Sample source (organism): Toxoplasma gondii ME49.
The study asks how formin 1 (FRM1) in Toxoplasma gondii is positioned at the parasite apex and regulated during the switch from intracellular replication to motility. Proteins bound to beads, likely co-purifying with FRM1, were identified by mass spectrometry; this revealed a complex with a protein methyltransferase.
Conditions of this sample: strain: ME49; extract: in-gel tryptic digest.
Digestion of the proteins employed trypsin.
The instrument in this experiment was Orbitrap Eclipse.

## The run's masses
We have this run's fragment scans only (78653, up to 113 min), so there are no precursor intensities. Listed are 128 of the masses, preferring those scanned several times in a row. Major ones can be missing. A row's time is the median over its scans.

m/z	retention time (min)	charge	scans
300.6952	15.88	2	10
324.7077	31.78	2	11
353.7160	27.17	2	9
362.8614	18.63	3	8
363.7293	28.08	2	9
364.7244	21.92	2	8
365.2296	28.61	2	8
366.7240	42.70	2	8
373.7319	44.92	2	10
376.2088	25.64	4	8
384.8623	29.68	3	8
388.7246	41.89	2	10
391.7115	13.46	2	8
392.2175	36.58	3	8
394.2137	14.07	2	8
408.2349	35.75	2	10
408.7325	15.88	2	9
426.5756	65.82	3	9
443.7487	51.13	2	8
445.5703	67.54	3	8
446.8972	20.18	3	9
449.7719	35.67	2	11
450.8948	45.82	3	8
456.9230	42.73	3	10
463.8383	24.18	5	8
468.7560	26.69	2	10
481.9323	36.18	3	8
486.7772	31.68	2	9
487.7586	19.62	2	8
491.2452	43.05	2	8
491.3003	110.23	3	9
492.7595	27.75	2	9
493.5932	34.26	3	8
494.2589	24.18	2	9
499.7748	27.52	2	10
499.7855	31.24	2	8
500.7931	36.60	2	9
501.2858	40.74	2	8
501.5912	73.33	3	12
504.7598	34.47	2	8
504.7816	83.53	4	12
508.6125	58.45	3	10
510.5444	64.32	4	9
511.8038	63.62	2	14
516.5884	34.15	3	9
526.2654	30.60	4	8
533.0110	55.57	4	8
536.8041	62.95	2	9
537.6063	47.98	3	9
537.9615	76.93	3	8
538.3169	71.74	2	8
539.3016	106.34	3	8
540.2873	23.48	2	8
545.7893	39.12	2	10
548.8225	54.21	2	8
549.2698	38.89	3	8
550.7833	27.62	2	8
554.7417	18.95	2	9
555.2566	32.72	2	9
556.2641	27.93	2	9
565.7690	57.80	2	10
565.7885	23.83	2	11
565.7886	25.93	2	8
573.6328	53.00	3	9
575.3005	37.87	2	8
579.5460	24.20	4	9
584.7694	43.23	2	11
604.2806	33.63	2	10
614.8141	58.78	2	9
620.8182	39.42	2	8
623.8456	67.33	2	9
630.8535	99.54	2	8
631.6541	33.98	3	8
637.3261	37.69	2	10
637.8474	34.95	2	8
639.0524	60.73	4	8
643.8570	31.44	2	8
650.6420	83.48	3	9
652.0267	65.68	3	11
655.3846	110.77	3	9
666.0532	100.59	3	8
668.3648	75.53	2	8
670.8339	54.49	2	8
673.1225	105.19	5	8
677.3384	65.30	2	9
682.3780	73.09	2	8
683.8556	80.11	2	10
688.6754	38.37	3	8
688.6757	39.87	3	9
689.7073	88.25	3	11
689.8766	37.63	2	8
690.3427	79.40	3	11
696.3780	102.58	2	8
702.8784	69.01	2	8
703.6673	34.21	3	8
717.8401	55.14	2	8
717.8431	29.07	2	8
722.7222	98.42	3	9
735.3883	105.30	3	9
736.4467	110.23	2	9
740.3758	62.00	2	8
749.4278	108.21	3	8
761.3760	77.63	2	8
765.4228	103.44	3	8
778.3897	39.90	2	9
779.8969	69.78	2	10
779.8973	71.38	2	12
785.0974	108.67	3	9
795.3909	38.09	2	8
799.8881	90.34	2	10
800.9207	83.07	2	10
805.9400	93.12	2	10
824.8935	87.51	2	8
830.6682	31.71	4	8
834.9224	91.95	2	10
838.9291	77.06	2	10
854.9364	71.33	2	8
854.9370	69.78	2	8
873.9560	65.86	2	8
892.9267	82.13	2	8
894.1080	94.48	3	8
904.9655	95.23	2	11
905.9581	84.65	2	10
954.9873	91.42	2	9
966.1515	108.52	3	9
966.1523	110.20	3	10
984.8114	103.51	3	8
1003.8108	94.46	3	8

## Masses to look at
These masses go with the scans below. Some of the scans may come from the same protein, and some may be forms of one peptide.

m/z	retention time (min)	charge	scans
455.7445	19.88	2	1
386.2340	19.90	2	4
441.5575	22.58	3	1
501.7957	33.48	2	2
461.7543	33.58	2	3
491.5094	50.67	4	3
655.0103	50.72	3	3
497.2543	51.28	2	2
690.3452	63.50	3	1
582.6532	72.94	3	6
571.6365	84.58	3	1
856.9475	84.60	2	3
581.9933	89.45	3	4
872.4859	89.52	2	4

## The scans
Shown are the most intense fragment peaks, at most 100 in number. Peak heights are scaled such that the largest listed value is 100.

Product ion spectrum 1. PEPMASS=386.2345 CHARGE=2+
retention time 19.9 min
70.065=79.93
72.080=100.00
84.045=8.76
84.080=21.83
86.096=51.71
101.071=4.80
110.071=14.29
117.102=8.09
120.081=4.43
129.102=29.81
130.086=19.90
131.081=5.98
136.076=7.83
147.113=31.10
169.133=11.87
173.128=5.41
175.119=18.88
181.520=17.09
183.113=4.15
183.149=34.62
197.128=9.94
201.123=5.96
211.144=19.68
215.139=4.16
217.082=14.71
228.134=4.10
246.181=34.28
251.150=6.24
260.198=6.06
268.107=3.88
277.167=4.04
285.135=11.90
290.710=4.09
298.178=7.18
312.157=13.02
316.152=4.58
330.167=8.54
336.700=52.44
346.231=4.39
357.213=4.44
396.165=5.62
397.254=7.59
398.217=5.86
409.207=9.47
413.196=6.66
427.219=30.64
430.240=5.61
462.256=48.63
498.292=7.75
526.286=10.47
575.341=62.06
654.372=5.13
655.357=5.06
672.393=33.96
Candidate sequences: {"VPLSEVK": "confident"}
Fragment assignments: y1 (147.113), y2 (246.181), y4 (462.256), y5 (575.341), y6 (672.393), y6^2+ (336.700), b2 (197.128), b5 (526.286), y1-H2O (129.102), y1-NH3 (130.086), y3-H2O (357.213), a2 (169.133), a5 (498.292), internal LS-CO (173.128), internal LS-H2O (183.113), internal PL-CO (183.149), internal LS (201.123), internal PL (211.144), internal SE (217.082), internal PLS (298.178), internal LSE-H2O (312.157), internal SEV (316.152), internal LSE (330.167), internal PLSE (427.219), immonium P (70.065), immonium V (72.080), immonium E-H2O (84.045), immonium K-NH3 (84.080), immonium L/I (86.096)

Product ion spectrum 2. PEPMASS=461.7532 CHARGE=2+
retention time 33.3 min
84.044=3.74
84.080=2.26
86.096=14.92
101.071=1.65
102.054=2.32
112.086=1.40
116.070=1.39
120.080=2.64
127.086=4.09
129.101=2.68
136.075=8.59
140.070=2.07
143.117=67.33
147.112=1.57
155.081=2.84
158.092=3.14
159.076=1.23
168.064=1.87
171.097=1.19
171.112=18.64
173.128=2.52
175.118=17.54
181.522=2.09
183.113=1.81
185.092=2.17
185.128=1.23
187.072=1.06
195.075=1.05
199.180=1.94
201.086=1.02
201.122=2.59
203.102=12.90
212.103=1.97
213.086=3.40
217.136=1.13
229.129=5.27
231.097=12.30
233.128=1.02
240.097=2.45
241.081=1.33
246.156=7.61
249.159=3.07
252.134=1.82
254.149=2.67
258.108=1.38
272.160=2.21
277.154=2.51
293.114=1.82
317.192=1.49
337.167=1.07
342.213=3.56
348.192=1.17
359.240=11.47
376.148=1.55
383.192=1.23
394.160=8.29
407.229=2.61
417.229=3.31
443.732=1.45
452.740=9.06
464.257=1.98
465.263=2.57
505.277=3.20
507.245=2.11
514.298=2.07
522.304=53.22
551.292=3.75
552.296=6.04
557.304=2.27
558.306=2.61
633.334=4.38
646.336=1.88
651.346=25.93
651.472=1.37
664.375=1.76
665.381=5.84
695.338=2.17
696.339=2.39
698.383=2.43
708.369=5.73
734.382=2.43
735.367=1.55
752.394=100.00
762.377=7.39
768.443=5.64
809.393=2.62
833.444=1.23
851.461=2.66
Candidate sequences: {"AVTEYLAR": "confident"}
Fragment assignments: y1 (175.118), y2 (246.156), y3 (359.240), y4 (522.304), y5 (651.346), y6 (752.394), y7 (851.461), b2 (171.112), b3 (272.160), y1-NH3 (158.092), y2-NH3 (229.129), y3-NH3 (342.213), y4-NH3 (505.277), y5-H2O (633.334), y6-H2O (734.382), y6-NH3 (735.367), y7-H2O (833.444), y7-H2O^2+ (417.229), b3-H2O (254.149), b4-H2O (383.192), a2 (143.117), internal VT-CO (173.128), internal VT-H2O (183.113), internal LA (185.128), internal VT (201.122), internal TE-CO (203.102), internal TE-H2O (213.086), internal TE (231.097), internal YL-CO (249.159), internal YL (277.154), internal EY (293.114), internal YLA (348.192), internal TEY-H2O (376.148), internal TEY (394.160), internal TEYL (507.245), immonium E-H2O (84.044), immonium L/I (86.096), immonium E (102.054), immonium R-NH3 (112.086), immonium Y (136.075)

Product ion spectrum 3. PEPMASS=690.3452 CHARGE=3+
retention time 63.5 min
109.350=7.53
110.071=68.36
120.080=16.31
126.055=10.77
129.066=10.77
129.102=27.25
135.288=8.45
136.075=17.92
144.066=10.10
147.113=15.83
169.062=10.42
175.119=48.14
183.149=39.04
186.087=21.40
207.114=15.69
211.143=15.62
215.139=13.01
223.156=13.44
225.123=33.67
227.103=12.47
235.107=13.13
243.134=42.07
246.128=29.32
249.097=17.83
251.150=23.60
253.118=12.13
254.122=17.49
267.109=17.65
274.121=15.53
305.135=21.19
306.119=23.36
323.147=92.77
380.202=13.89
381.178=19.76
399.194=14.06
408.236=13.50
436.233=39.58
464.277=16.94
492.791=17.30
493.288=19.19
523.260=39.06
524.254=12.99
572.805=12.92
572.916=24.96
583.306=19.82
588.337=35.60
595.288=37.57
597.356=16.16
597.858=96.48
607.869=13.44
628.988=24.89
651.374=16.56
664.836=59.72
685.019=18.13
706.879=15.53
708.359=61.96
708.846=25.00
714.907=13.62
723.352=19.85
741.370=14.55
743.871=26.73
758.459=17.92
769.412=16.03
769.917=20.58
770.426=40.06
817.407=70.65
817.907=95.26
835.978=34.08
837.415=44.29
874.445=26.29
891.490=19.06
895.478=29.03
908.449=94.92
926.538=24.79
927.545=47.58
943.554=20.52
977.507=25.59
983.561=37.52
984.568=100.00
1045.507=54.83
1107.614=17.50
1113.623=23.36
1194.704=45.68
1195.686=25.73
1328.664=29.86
Candidate sequences: {"ANHLFASPSVHAEIAFSDR": "confident"}
Fragment assignments: y1 (175.119), y4 (524.254), y5 (595.288), y6 (708.359), y7 (837.415), y8 (908.449), y9 (1045.507), y9^2+ (523.260), y12 (1328.664), y12^2+ (664.836), y14^2+ (743.871), y15^2+ (817.407), b2 (186.087), b3 (323.147), b4 (436.233), b5 (583.306), b7 (741.370), b2-NH3 (169.062), b3-H2O (305.135), b3-NH3 (306.119), b7-H2O (723.352), a4 (408.236), immonium H (110.071), immonium F (120.080), y15^2+ isotope (817.907)

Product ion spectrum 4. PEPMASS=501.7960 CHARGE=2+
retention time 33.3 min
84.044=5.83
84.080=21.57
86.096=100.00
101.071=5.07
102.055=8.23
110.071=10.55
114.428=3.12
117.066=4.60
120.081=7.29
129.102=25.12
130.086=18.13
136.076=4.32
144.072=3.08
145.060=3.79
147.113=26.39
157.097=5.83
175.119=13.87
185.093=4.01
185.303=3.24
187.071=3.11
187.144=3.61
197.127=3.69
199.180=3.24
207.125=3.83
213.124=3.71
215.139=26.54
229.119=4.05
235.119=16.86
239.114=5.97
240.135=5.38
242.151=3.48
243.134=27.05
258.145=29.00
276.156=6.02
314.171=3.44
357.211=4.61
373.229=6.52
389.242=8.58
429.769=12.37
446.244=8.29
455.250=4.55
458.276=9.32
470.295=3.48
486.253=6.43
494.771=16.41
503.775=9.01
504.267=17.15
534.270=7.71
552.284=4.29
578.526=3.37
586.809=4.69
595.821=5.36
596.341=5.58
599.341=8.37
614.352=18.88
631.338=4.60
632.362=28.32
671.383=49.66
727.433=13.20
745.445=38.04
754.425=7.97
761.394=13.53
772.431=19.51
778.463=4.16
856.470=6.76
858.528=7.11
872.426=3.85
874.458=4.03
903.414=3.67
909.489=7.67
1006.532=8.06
Candidate sequences: {"SGLLKDLEK": "confident"}
Fragment assignments: y1 (147.113), y2 (276.156), y3 (389.242), y4 (504.267), y5 (632.362), y6 (745.445), y6^2+ (373.229), y7 (858.528), y7^2+ (429.769), y8^2+ (458.276), b2 (145.060), b3 (258.145), b6 (614.352), b7 (727.433), b8 (856.470), y1-H2O (129.102), y1-NH3 (130.086), y4-H2O (486.253), b3-H2O (240.135), b6-H2O (596.341), a2 (117.066), internal LE-CO (215.139), internal DL (229.119), internal LE (243.134), internal LKD (357.211), internal LLKD (470.295), immonium E-H2O (84.044), immonium K-NH3 (84.080), immonium L/I (86.096), immonium E (102.055)

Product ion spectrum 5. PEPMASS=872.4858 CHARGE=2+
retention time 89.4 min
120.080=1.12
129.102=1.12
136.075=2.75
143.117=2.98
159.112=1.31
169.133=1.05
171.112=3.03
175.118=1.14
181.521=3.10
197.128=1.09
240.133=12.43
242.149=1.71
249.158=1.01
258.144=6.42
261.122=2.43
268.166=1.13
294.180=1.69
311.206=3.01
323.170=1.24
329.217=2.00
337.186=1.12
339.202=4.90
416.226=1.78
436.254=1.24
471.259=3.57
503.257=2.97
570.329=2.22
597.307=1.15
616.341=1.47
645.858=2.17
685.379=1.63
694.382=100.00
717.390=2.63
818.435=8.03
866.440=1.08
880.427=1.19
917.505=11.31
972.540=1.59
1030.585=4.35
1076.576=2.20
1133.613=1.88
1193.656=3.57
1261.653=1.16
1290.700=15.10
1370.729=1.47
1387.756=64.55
Candidate sequences: {"GLSVPPYIVTTLSPGSR": "confident"}
Fragment assignments: y1 (175.118), y4 (416.226), y5 (503.257), y6 (616.341), y7 (717.390), y8 (818.435), y9 (917.505), y10 (1030.585), y11 (1193.656), y12 (1290.700), y12^2+ (645.858), y13 (1387.756), y13^2+ (694.382), b2 (171.112), b3 (258.144), y13-NH3 (1370.729), y13-H2O^2+ (685.379), b3-H2O (240.133), b4-H2O (339.202), b5-H2O (436.254), a2 (143.117), internal VP-CO (169.133), internal VP (197.128), internal PY (261.122), internal VPP (294.180), internal PPYI (471.259), internal PPYIV (570.329), immonium Y (136.075)

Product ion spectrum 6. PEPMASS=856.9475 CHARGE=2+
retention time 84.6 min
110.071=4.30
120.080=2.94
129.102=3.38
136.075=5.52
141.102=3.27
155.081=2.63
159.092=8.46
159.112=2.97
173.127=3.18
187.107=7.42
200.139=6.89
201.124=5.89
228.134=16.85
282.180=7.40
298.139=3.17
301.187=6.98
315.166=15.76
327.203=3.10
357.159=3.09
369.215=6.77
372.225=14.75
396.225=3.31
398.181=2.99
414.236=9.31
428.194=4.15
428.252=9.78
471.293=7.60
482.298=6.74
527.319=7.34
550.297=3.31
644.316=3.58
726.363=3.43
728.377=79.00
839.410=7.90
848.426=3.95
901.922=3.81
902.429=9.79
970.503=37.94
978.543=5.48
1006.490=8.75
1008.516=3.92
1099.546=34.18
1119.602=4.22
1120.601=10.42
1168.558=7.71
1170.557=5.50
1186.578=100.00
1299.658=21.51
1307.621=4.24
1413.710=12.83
Candidate sequences: {"VSLNLSELEPC[Carbamidomethyl]VAGPK": "confident"}
Fragment assignments: y3 (301.187), y4 (372.225), y5 (471.293), y7 (728.377), y9 (970.503), y10 (1099.546), y11 (1186.578), y12 (1299.658), y13 (1413.710), b2 (187.107), b4 (414.236), b5 (527.319), y1-H2O (129.102), y8-H2O (839.410), y11-H2O (1168.558), b3-H2O (282.180), b4-H2O (396.225), b7-NH3 (726.363), a2 (159.112), internal GP (155.081), internal SL-CO (173.127), internal LN-CO (200.139), internal SL (201.124), internal LN (228.134), internal SLN (315.166), internal PC[Carbamidomethyl]V (357.159), internal PC[Carbamidomethyl]VA (428.194), internal SLNL (428.252)

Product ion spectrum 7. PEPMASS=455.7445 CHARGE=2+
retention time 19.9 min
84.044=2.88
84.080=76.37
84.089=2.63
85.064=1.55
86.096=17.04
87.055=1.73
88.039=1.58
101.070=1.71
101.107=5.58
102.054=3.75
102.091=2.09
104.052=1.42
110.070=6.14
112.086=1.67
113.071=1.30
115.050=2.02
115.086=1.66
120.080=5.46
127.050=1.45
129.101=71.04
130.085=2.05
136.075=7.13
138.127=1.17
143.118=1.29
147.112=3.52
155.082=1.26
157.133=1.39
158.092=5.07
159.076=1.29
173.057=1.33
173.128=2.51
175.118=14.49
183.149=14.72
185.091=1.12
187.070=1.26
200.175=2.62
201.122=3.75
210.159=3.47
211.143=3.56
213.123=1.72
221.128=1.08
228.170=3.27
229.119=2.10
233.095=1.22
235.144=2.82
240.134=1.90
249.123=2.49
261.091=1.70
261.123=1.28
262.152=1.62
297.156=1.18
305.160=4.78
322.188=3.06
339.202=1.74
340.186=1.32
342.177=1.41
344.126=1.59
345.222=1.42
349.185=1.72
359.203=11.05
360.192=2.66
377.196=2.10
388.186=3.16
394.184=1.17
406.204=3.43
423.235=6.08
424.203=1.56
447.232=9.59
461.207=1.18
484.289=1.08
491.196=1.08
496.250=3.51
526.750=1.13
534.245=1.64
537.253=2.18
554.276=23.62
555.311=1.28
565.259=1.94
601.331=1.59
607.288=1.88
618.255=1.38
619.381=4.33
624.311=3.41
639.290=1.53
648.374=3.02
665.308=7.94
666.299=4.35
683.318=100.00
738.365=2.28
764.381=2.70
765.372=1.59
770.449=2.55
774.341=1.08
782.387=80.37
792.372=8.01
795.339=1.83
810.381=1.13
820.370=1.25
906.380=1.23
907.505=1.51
Candidate sequences: {"KVEMTFR": "confident"}
Fragment assignments: y1 (175.118), y2 (322.188), y3 (423.235), y4 (554.276), y5 (683.318), y6 (782.387), b2 (228.170), y1-NH3 (158.092), y2-NH3 (305.160), y3-NH3 (406.204), y4-NH3 (537.253), y5-H2O (665.308), y6-H2O (764.381), b2-H2O (210.159), b2-NH3 (211.143), b3-H2O (339.202), b3-NH3 (340.186), a1 (101.107), a2 (200.175), precursor-NH3^2+ (447.232), internal VE-CO (201.122), internal TF-CO (221.128), internal VE (229.119), internal MT (233.095), internal TF (249.123), internal EM (261.091), internal VEMT (461.207), immonium E-H2O (84.044), immonium K-NH3 (84.080), immonium E (102.054), immonium M (104.052), immonium R-NH3 (112.086), immonium F (120.080)

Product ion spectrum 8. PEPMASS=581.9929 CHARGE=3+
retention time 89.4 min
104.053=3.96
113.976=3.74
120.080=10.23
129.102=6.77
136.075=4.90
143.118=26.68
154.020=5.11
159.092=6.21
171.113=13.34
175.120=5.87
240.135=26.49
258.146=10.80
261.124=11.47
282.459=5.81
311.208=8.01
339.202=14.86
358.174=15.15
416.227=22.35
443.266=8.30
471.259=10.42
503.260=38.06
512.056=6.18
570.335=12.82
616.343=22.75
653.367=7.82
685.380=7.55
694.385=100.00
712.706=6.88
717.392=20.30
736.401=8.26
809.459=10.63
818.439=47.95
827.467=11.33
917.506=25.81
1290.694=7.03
The same neutral mass as scan 5, at another charge and at about the same time. Recurring here: scan 5's y1, y4, y5, y6, y7, y8, y9 and y13^2+.
Candidate sequences: {"GLSVPPYIVTTLSPGSR": "confident"}
Fragment assignments: y1 (175.120), y4 (416.227), y5 (503.260), y6 (616.343), y7 (717.392), y8 (818.439), y9 (917.506), y13^2+ (694.385), b2 (171.113), b3 (258.146), b8 (827.467), y13-H2O^2+ (685.380), b3-H2O (240.135), b4-H2O (339.202), b8-H2O (809.459), a2 (143.118), internal PY (261.124), internal PPY (358.174), internal PPYI (471.259), immonium Y (136.075)

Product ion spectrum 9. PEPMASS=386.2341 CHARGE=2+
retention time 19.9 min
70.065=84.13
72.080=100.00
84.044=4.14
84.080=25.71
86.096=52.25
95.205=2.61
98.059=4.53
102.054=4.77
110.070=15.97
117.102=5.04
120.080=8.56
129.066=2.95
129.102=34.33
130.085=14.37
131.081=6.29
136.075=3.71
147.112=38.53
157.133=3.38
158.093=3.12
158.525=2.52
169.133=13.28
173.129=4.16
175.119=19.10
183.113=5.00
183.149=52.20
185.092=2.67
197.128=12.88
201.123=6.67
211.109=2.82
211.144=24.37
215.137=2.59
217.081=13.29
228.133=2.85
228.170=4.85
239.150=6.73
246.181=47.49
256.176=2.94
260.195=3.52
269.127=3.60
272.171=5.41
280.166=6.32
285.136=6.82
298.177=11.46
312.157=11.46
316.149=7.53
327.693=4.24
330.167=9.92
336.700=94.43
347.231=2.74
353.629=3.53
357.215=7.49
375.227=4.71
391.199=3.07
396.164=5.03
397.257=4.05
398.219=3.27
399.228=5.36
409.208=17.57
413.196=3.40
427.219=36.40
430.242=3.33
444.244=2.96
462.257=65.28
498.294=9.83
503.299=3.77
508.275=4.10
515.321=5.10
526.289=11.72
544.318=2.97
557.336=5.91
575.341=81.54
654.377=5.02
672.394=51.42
The same precursor as scan 1 and at about the same time. The peaks in common include that scan's b2, b5, y1, y2, y4, y5, y6 and y6^2+.
Candidate sequences: {"VPLSEVK": "confident"}
Fragment assignments: y1 (147.112), y2 (246.181), y3 (375.227), y4 (462.257), y5 (575.341), y6 (672.394), y6^2+ (336.700), b2 (197.128), b5 (526.289), y1-H2O (129.102), y1-NH3 (130.085), y2-H2O (228.170), y3-H2O (357.215), y4-H2O (444.244), y5-H2O (557.336), y6-H2O (654.377), y6-H2O^2+ (327.693), b5-H2O (508.275), a2 (169.133), a5 (498.294), internal LS-CO (173.129), internal LS-H2O (183.113), internal PL-CO (183.149), internal LS (201.123), internal PL (211.144), internal SE (217.081), internal PLS-H2O (280.166), internal PLS (298.177), internal LSE-H2O (312.157), internal SEV (316.149), internal LSE (330.167), internal PLSE (427.219), immonium P (70.065), immonium V (72.080), immonium E-H2O (84.044), immonium K-NH3 (84.080), immonium L/I (86.096), immonium E (102.054)

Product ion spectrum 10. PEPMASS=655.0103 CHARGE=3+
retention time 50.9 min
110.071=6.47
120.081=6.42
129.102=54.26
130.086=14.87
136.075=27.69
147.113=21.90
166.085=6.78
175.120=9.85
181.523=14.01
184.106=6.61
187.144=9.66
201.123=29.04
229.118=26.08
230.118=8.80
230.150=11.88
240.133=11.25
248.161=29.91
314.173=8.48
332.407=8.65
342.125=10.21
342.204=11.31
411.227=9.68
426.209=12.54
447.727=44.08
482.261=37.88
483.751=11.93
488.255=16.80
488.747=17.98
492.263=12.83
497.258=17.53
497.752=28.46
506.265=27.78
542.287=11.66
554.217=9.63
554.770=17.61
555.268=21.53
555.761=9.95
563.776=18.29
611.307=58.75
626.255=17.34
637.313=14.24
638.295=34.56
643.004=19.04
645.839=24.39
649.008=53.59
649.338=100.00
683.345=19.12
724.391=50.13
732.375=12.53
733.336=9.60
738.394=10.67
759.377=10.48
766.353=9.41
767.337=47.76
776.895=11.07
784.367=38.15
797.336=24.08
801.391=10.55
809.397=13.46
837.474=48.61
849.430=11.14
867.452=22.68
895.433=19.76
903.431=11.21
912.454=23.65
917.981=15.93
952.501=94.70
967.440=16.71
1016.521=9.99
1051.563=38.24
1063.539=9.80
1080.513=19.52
Candidate sequences: {"QTGRPDEKVDLIEAYTK": "confident"}
Fragment assignments: y1 (147.113), y2 (248.161), y3 (411.227), y4 (482.261), y5 (611.307), y6 (724.391), y7 (837.474), y8 (952.501), y9 (1051.563), y15^2+ (867.452), y16^2+ (917.981), b7 (784.367), b8 (912.454), b9^2+ (506.265), b10^2+ (563.776), b14^2+ (776.895), y1-H2O (129.102), y1-NH3 (130.086), y2-H2O (230.150), y11-H2O^2+ (645.839), b4-NH3 (426.209), b6-H2O (637.313), b6-NH3 (638.295), b7-H2O (766.353), b7-NH3 (767.337), b8-NH3 (895.433), b8-H2O^2+ (447.727), b9-H2O^2+ (497.258), b9-NH3^2+ (497.752), b10-H2O^2+ (554.770), b10-NH3^2+ (555.268), b13-H2O^2+ (732.375), b15-H2O^2+ (849.430), precursor-H2O^3+ (649.008), precursor-NH3^3+ (649.338), internal DL-CO (201.123), internal DL (229.118), internal IEA (314.173), internal DLI (342.204), immonium Y (136.075)

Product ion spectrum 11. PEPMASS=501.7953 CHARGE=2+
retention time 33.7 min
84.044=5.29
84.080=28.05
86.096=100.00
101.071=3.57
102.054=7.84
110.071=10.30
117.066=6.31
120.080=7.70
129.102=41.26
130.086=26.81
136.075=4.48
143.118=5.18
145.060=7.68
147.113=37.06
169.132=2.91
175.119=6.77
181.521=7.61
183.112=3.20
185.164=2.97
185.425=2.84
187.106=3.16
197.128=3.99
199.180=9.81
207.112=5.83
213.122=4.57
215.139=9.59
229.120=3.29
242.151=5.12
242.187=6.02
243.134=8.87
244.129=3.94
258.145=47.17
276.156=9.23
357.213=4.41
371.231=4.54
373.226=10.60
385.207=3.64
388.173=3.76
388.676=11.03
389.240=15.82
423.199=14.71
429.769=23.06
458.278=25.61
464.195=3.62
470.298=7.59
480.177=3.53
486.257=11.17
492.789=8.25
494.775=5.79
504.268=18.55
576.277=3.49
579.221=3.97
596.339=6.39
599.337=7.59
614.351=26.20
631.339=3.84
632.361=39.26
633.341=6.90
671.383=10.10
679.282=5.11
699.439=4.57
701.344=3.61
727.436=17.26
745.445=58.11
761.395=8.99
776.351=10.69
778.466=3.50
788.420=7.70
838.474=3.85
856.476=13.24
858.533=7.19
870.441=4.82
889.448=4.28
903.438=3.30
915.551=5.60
The same precursor as scan 4 and at about the same time. Recurring here: scan 4's y3, y4, y5, y6, y6^2+, y7, y7^2+ and y8^2+.
Candidate sequences: {"SGLLKDLEK": "confident"}
Fragment assignments: y1 (147.113), y2 (276.156), y3 (389.240), y4 (504.268), y5 (632.361), y6 (745.445), y6^2+ (373.226), y7 (858.533), y7^2+ (429.769), y8 (915.551), y8^2+ (458.278), b2 (145.060), b3 (258.145), b4 (371.231), b6 (614.351), b7 (727.436), b8 (856.476), y1-H2O (129.102), y1-NH3 (130.086), y4-H2O (486.257), b6-H2O (596.339), b8-H2O (838.474), a2 (117.066), a7 (699.439), precursor-H2O^2+ (492.789), internal LE-CO (215.139), internal DL (229.120), internal LK (242.187), internal LE (243.134), internal KD (244.129), internal LKD (357.213), internal LLKD (470.298), immonium E-H2O (84.044), immonium K-NH3 (84.080), immonium L/I (86.096), immonium E (102.054)

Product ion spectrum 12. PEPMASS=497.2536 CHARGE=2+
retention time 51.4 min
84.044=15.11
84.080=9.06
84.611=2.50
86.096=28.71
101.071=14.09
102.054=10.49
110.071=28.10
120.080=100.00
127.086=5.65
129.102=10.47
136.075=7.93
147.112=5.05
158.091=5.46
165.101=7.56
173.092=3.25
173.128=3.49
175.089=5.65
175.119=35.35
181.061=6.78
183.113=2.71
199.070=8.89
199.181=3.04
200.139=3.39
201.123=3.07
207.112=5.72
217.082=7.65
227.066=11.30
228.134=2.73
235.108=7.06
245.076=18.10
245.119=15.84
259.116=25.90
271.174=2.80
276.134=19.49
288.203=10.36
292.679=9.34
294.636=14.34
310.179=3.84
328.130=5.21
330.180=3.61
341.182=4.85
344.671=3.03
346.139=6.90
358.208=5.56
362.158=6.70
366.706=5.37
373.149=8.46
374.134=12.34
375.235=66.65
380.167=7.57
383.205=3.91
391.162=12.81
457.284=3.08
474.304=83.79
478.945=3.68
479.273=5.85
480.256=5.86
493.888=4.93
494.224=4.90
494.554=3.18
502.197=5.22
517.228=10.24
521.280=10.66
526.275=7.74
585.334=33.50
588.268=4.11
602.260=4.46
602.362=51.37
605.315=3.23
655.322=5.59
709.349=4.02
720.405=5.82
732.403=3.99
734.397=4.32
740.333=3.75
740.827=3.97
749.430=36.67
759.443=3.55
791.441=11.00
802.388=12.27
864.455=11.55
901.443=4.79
Candidate sequences: {"EDFQVSLR": "confident"}
Fragment assignments: y1 (175.119), y2 (288.203), y3 (375.235), y4 (474.304), y5 (602.362), y6 (749.430), y7 (864.455), b2 (245.076), y1-NH3 (158.091), y2-NH3 (271.174), y3-NH3 (358.208), y5-NH3 (585.334), y5-H2O^2+ (292.679), y6-NH3 (732.403), y6-NH3^2+ (366.706), b2-H2O (227.066), b3-H2O (374.134), b4-H2O (502.197), a1 (102.054), a2 (217.082), internal SL-CO (173.128), internal SL-H2O (183.113), internal QV-CO (200.139), internal SL (201.123), internal QV (228.134), internal FQ (276.134), internal DFQ (391.162), immonium E-H2O (84.044), immonium L/I (86.096), immonium Q (101.071), immonium F (120.080)
Likely co-fragmented peptide: HNQHAVFEGFFR (3+, m/z 496.91): b3 (380.167), b4 (517.228), y4 (526.275), y5 (655.322), y6 (802.388)

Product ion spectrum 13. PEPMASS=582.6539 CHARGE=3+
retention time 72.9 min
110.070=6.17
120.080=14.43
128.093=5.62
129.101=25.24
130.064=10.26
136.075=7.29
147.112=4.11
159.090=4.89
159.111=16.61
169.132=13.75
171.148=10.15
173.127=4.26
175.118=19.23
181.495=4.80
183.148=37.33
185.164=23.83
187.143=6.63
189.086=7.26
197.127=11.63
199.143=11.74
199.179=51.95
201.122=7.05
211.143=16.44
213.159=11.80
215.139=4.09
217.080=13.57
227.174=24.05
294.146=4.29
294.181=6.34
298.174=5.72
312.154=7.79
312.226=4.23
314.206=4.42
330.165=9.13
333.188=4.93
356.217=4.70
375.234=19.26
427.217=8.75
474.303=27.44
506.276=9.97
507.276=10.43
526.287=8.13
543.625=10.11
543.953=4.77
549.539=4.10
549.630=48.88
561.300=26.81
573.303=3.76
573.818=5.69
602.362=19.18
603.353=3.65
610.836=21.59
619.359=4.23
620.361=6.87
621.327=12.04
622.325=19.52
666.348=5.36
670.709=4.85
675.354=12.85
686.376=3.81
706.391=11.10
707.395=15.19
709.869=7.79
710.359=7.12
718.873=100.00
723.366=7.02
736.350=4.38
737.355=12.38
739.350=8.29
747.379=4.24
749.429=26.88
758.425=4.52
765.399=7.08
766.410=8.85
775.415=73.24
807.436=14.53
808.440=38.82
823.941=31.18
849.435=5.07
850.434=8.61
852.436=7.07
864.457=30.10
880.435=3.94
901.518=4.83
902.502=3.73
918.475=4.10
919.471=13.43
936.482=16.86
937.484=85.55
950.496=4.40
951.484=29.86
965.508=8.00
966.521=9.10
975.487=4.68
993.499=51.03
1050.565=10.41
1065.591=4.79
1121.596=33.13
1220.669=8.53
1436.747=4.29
Against scan 12, this peptide measures about 752.45 Da heavier. The peaks in common include that scan's y1, y3, y4, y5, y6 and y7.
Candidate sequences: {"VPLSEVKEDFQVSLR": "confident"}
Fragment assignments: y1 (175.118), y3 (375.234), y4 (474.303), y5 (602.362), y6 (749.429), y7 (864.457), y8 (993.499), y9 (1121.596), y9^2+ (561.300), y10 (1220.669), y10^2+ (610.836), y11^2+ (675.354), y12 (1436.747), y12^2+ (718.873), y13^2+ (775.415), y14^2+ (823.941), y14^3+ (549.630), b2 (197.127), b5 (526.287), y8-H2O (975.487), y11-H2O^2+ (666.348), y12-H2O^2+ (709.869), y12-NH3^2+ (710.359), y13-H2O^2+ (766.410), a2 (169.132), internal LS-CO (173.127), internal PL-CO (183.148), internal SE-CO (189.086), internal LS (201.122), internal PL (211.143), internal SE (217.080), internal PLS (298.174), internal LSE-H2O (312.154), internal LSE (330.165), internal PLSE (427.217), immonium F (120.080)
Likely co-fragmented peptide: LLETSLSIMR (2+, m/z 581.83): b2 (227.174), b3 (356.217), y4 (506.276), y5 (619.359), y6 (706.391), y7 (807.436), y8 (936.482)

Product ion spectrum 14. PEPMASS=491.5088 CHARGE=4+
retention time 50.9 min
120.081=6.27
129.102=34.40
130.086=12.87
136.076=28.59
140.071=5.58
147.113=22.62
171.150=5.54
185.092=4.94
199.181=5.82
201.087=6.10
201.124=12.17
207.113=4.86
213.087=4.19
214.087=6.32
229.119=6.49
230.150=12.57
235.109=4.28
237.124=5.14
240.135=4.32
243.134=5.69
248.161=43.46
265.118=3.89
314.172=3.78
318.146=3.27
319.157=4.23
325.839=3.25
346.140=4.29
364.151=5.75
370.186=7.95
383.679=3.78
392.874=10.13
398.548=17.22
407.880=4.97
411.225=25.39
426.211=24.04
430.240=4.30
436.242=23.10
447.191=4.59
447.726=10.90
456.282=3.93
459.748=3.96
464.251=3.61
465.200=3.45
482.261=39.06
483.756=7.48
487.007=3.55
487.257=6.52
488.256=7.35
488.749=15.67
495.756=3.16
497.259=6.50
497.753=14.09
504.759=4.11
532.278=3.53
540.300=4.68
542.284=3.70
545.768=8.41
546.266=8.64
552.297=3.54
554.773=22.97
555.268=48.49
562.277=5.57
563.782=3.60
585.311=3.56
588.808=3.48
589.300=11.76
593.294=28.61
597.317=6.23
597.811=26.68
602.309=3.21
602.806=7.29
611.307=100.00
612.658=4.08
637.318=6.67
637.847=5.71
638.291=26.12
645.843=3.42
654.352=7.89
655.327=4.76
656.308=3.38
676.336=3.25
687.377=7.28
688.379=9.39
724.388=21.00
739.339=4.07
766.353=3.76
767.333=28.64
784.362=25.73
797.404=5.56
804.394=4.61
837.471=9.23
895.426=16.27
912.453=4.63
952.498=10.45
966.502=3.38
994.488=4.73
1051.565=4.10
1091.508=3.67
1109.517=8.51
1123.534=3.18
Same neutral mass as scan 10, at another charge and at about the same time. The peaks in common include scan 10's y2, y3, y4, y5, y6, y7, y8 and y9.
Candidate sequences: {"QTGRPDEKVDLIEAYTK": "confident"}
Fragment assignments: y1 (147.113), y2 (248.161), y3 (411.225), y4 (482.261), y5 (611.307), y6 (724.388), y7 (837.471), y8 (952.498), y9 (1051.565), b7 (784.362), b8 (912.453), b10^2+ (563.782), y1-H2O (129.102), y1-NH3 (130.086), y2-H2O (230.150), y4-H2O (464.251), y5-H2O (593.294), y11-H2O^2+ (645.843), b2-NH3 (213.087), b4-NH3 (426.211), b6-NH3 (638.291), b6-H2O^2+ (319.157), b7-H2O (766.353), b7-NH3 (767.333), b7-H2O^2+ (383.679), b8-NH3 (895.426), b8-H2O^2+ (447.726), b9-NH3 (994.488), b9-H2O^2+ (497.259), b9-NH3^2+ (497.753), b10-NH3 (1109.517), b10-H2O^2+ (554.773), b10-NH3^2+ (555.268), precursor-H2O^4+ (487.007), precursor-NH3^4+ (487.257), internal EA (201.087), internal DL-CO (201.124), internal AY-CO (207.113), internal DL (229.119), internal AY (235.109), internal YT-CO (237.124), internal IE (243.134), internal YT (265.118), internal IEA (314.172), internal EAY-H2O (346.140), internal EAY (364.151), internal KVDL (456.282), internal EAYT (465.200), immonium Y (136.076)

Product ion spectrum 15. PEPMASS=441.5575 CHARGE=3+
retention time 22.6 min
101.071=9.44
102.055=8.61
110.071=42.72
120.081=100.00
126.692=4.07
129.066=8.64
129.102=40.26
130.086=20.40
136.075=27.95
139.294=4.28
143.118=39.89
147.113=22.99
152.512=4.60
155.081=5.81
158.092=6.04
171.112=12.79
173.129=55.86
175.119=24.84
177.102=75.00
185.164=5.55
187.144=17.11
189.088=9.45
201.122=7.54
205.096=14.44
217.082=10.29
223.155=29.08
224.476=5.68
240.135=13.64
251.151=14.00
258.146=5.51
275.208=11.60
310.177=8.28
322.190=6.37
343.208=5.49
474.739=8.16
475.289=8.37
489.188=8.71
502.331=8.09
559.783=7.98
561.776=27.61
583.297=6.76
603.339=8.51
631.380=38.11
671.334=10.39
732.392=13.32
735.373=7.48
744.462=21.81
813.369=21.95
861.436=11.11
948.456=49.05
Candidate sequences: {"GFGLSEEQAEKK": "confident"}
Fragment assignments: y1 (147.113), y2 (275.208), y4 (475.289), y5 (603.339), y6 (732.392), y7 (861.436), y8 (948.456), y8^2+ (474.739), y10^2+ (559.783), b2 (205.096), y1-H2O (129.102), y1-NH3 (130.086), a2 (177.102), internal GLS-H2O (240.135), internal GLS (258.146), immonium Q (101.071), immonium E (102.055), immonium F (120.081)

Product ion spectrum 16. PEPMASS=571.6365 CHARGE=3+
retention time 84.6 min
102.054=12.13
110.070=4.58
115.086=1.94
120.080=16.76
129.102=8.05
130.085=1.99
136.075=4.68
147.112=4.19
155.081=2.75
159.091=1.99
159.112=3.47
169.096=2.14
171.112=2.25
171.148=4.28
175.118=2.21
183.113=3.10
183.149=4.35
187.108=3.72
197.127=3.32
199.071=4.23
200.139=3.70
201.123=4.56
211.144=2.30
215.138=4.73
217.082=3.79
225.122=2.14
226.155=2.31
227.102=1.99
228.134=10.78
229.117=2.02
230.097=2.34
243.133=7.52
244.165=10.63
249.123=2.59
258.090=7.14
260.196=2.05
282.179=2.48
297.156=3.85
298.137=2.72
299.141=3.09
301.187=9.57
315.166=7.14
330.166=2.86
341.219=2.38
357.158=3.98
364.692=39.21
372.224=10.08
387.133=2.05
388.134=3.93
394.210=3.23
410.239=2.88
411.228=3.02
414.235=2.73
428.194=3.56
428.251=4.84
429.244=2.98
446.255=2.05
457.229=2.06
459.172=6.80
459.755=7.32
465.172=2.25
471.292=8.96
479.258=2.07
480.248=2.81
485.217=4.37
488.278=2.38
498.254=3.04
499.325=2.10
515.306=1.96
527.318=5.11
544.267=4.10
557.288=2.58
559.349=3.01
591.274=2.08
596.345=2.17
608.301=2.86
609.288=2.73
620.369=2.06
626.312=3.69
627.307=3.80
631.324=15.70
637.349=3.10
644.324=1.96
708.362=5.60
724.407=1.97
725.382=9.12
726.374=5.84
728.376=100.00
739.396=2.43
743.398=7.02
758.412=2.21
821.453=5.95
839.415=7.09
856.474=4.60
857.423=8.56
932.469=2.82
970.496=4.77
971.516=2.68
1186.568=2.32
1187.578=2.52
Same neutral mass as scan 6, at another charge and at about the same time. Shared peaks include scan 6's b4, b5, y3, y4, y5, y7, y9 and y11.
Candidate sequences: {"VSLNLSELEPC[Carbamidomethyl]VAGPK": "confident"}
Fragment assignments: y1 (147.112), y2 (244.165), y3 (301.187), y4 (372.224), y5 (471.292), y6 (631.324), y7 (728.376), y7^2+ (364.692), y8 (857.423), y9 (970.496), y11 (1186.568), b2 (187.108), b4 (414.235), b5 (527.318), b7 (743.398), b8 (856.474), y1-H2O (129.102), y1-NH3 (130.085), y2-H2O (226.155), y8-H2O (839.415), b2-H2O (169.096), b3-H2O (282.179), b6-H2O (596.345), b7-H2O (725.382), a2 (159.112), a5 (499.325), internal GP (155.081), internal VA (171.112), internal SL-H2O (183.113), internal SE-H2O (199.071), internal LN-CO (200.139), internal SL (201.123), internal EL-CO (215.138), internal SE (217.082), internal EL-H2O (225.122), internal EP (227.102), internal LN (228.134), internal PC[Carbamidomethyl]-CO (230.097), internal EL (243.133), internal PC[Carbamidomethyl] (258.090), internal SLN-H2O (297.156), internal SLN (315.166), internal LSE (330.166), internal LNL (341.219), internal PC[Carbamidomethyl]V (357.158), internal EPC[Carbamidomethyl] (387.133), internal PC[Carbamidomethyl]VA (428.194), internal SLNL (428.251), internal PC[Carbamidomethyl]VAG (485.217), immonium E (102.054), y11 isotope (1187.578)

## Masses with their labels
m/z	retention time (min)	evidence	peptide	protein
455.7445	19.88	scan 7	KVEMTFR	aconitate hydratase (A0A125YJV5)
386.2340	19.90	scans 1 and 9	VPLSEVK	aconitate hydratase (A0A125YJV5)
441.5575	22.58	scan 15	GFGLSEEQAEKK	aconitate hydratase (A0A125YJV5)
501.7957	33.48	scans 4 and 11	SGLLKDLEK	aconitate hydratase (A0A125YJV5)
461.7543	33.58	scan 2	AVTEYLAR	aconitate hydratase (A0A125YJV5)
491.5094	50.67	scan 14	QTGRPDEKVDLIEAYTK	aconitate hydratase (A0A125YJV5)
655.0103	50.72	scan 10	QTGRPDEKVDLIEAYTK	aconitate hydratase (A0A125YJV5)
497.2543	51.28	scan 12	EDFQVSLR	aconitate hydratase (A0A125YJV5)
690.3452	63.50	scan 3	ANHLFASPSVHAEIAFSDR	aconitate hydratase (A0A125YJV5)
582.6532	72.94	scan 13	VPLSEVKEDFQVSLR	aconitate hydratase (A0A125YJV5)
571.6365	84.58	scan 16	VSLNLSELEPC[Carbamidomethyl]VAGPK	aconitate hydratase (A0A125YJV5)
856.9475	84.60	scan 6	VSLNLSELEPC[Carbamidomethyl]VAGPK	aconitate hydratase (A0A125YJV5)
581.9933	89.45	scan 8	GLSVPPYIVTTLSPGSR	aconitate hydratase (A0A125YJV5)
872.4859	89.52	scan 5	GLSVPPYIVTTLSPGSR	aconitate hydratase (A0A125YJV5)

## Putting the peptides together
- Scans 1, 2, 3, 4, 5, 6, 7, 8, 9, 10, 11, 12, 13, 14, 15 and 16: 11 peptides of aconitate hydratase (TGME49_226730, A0A125YJV5). These scans cover residues 481-532, 538-552, 559-576 and 618-651 of its 1055 residues.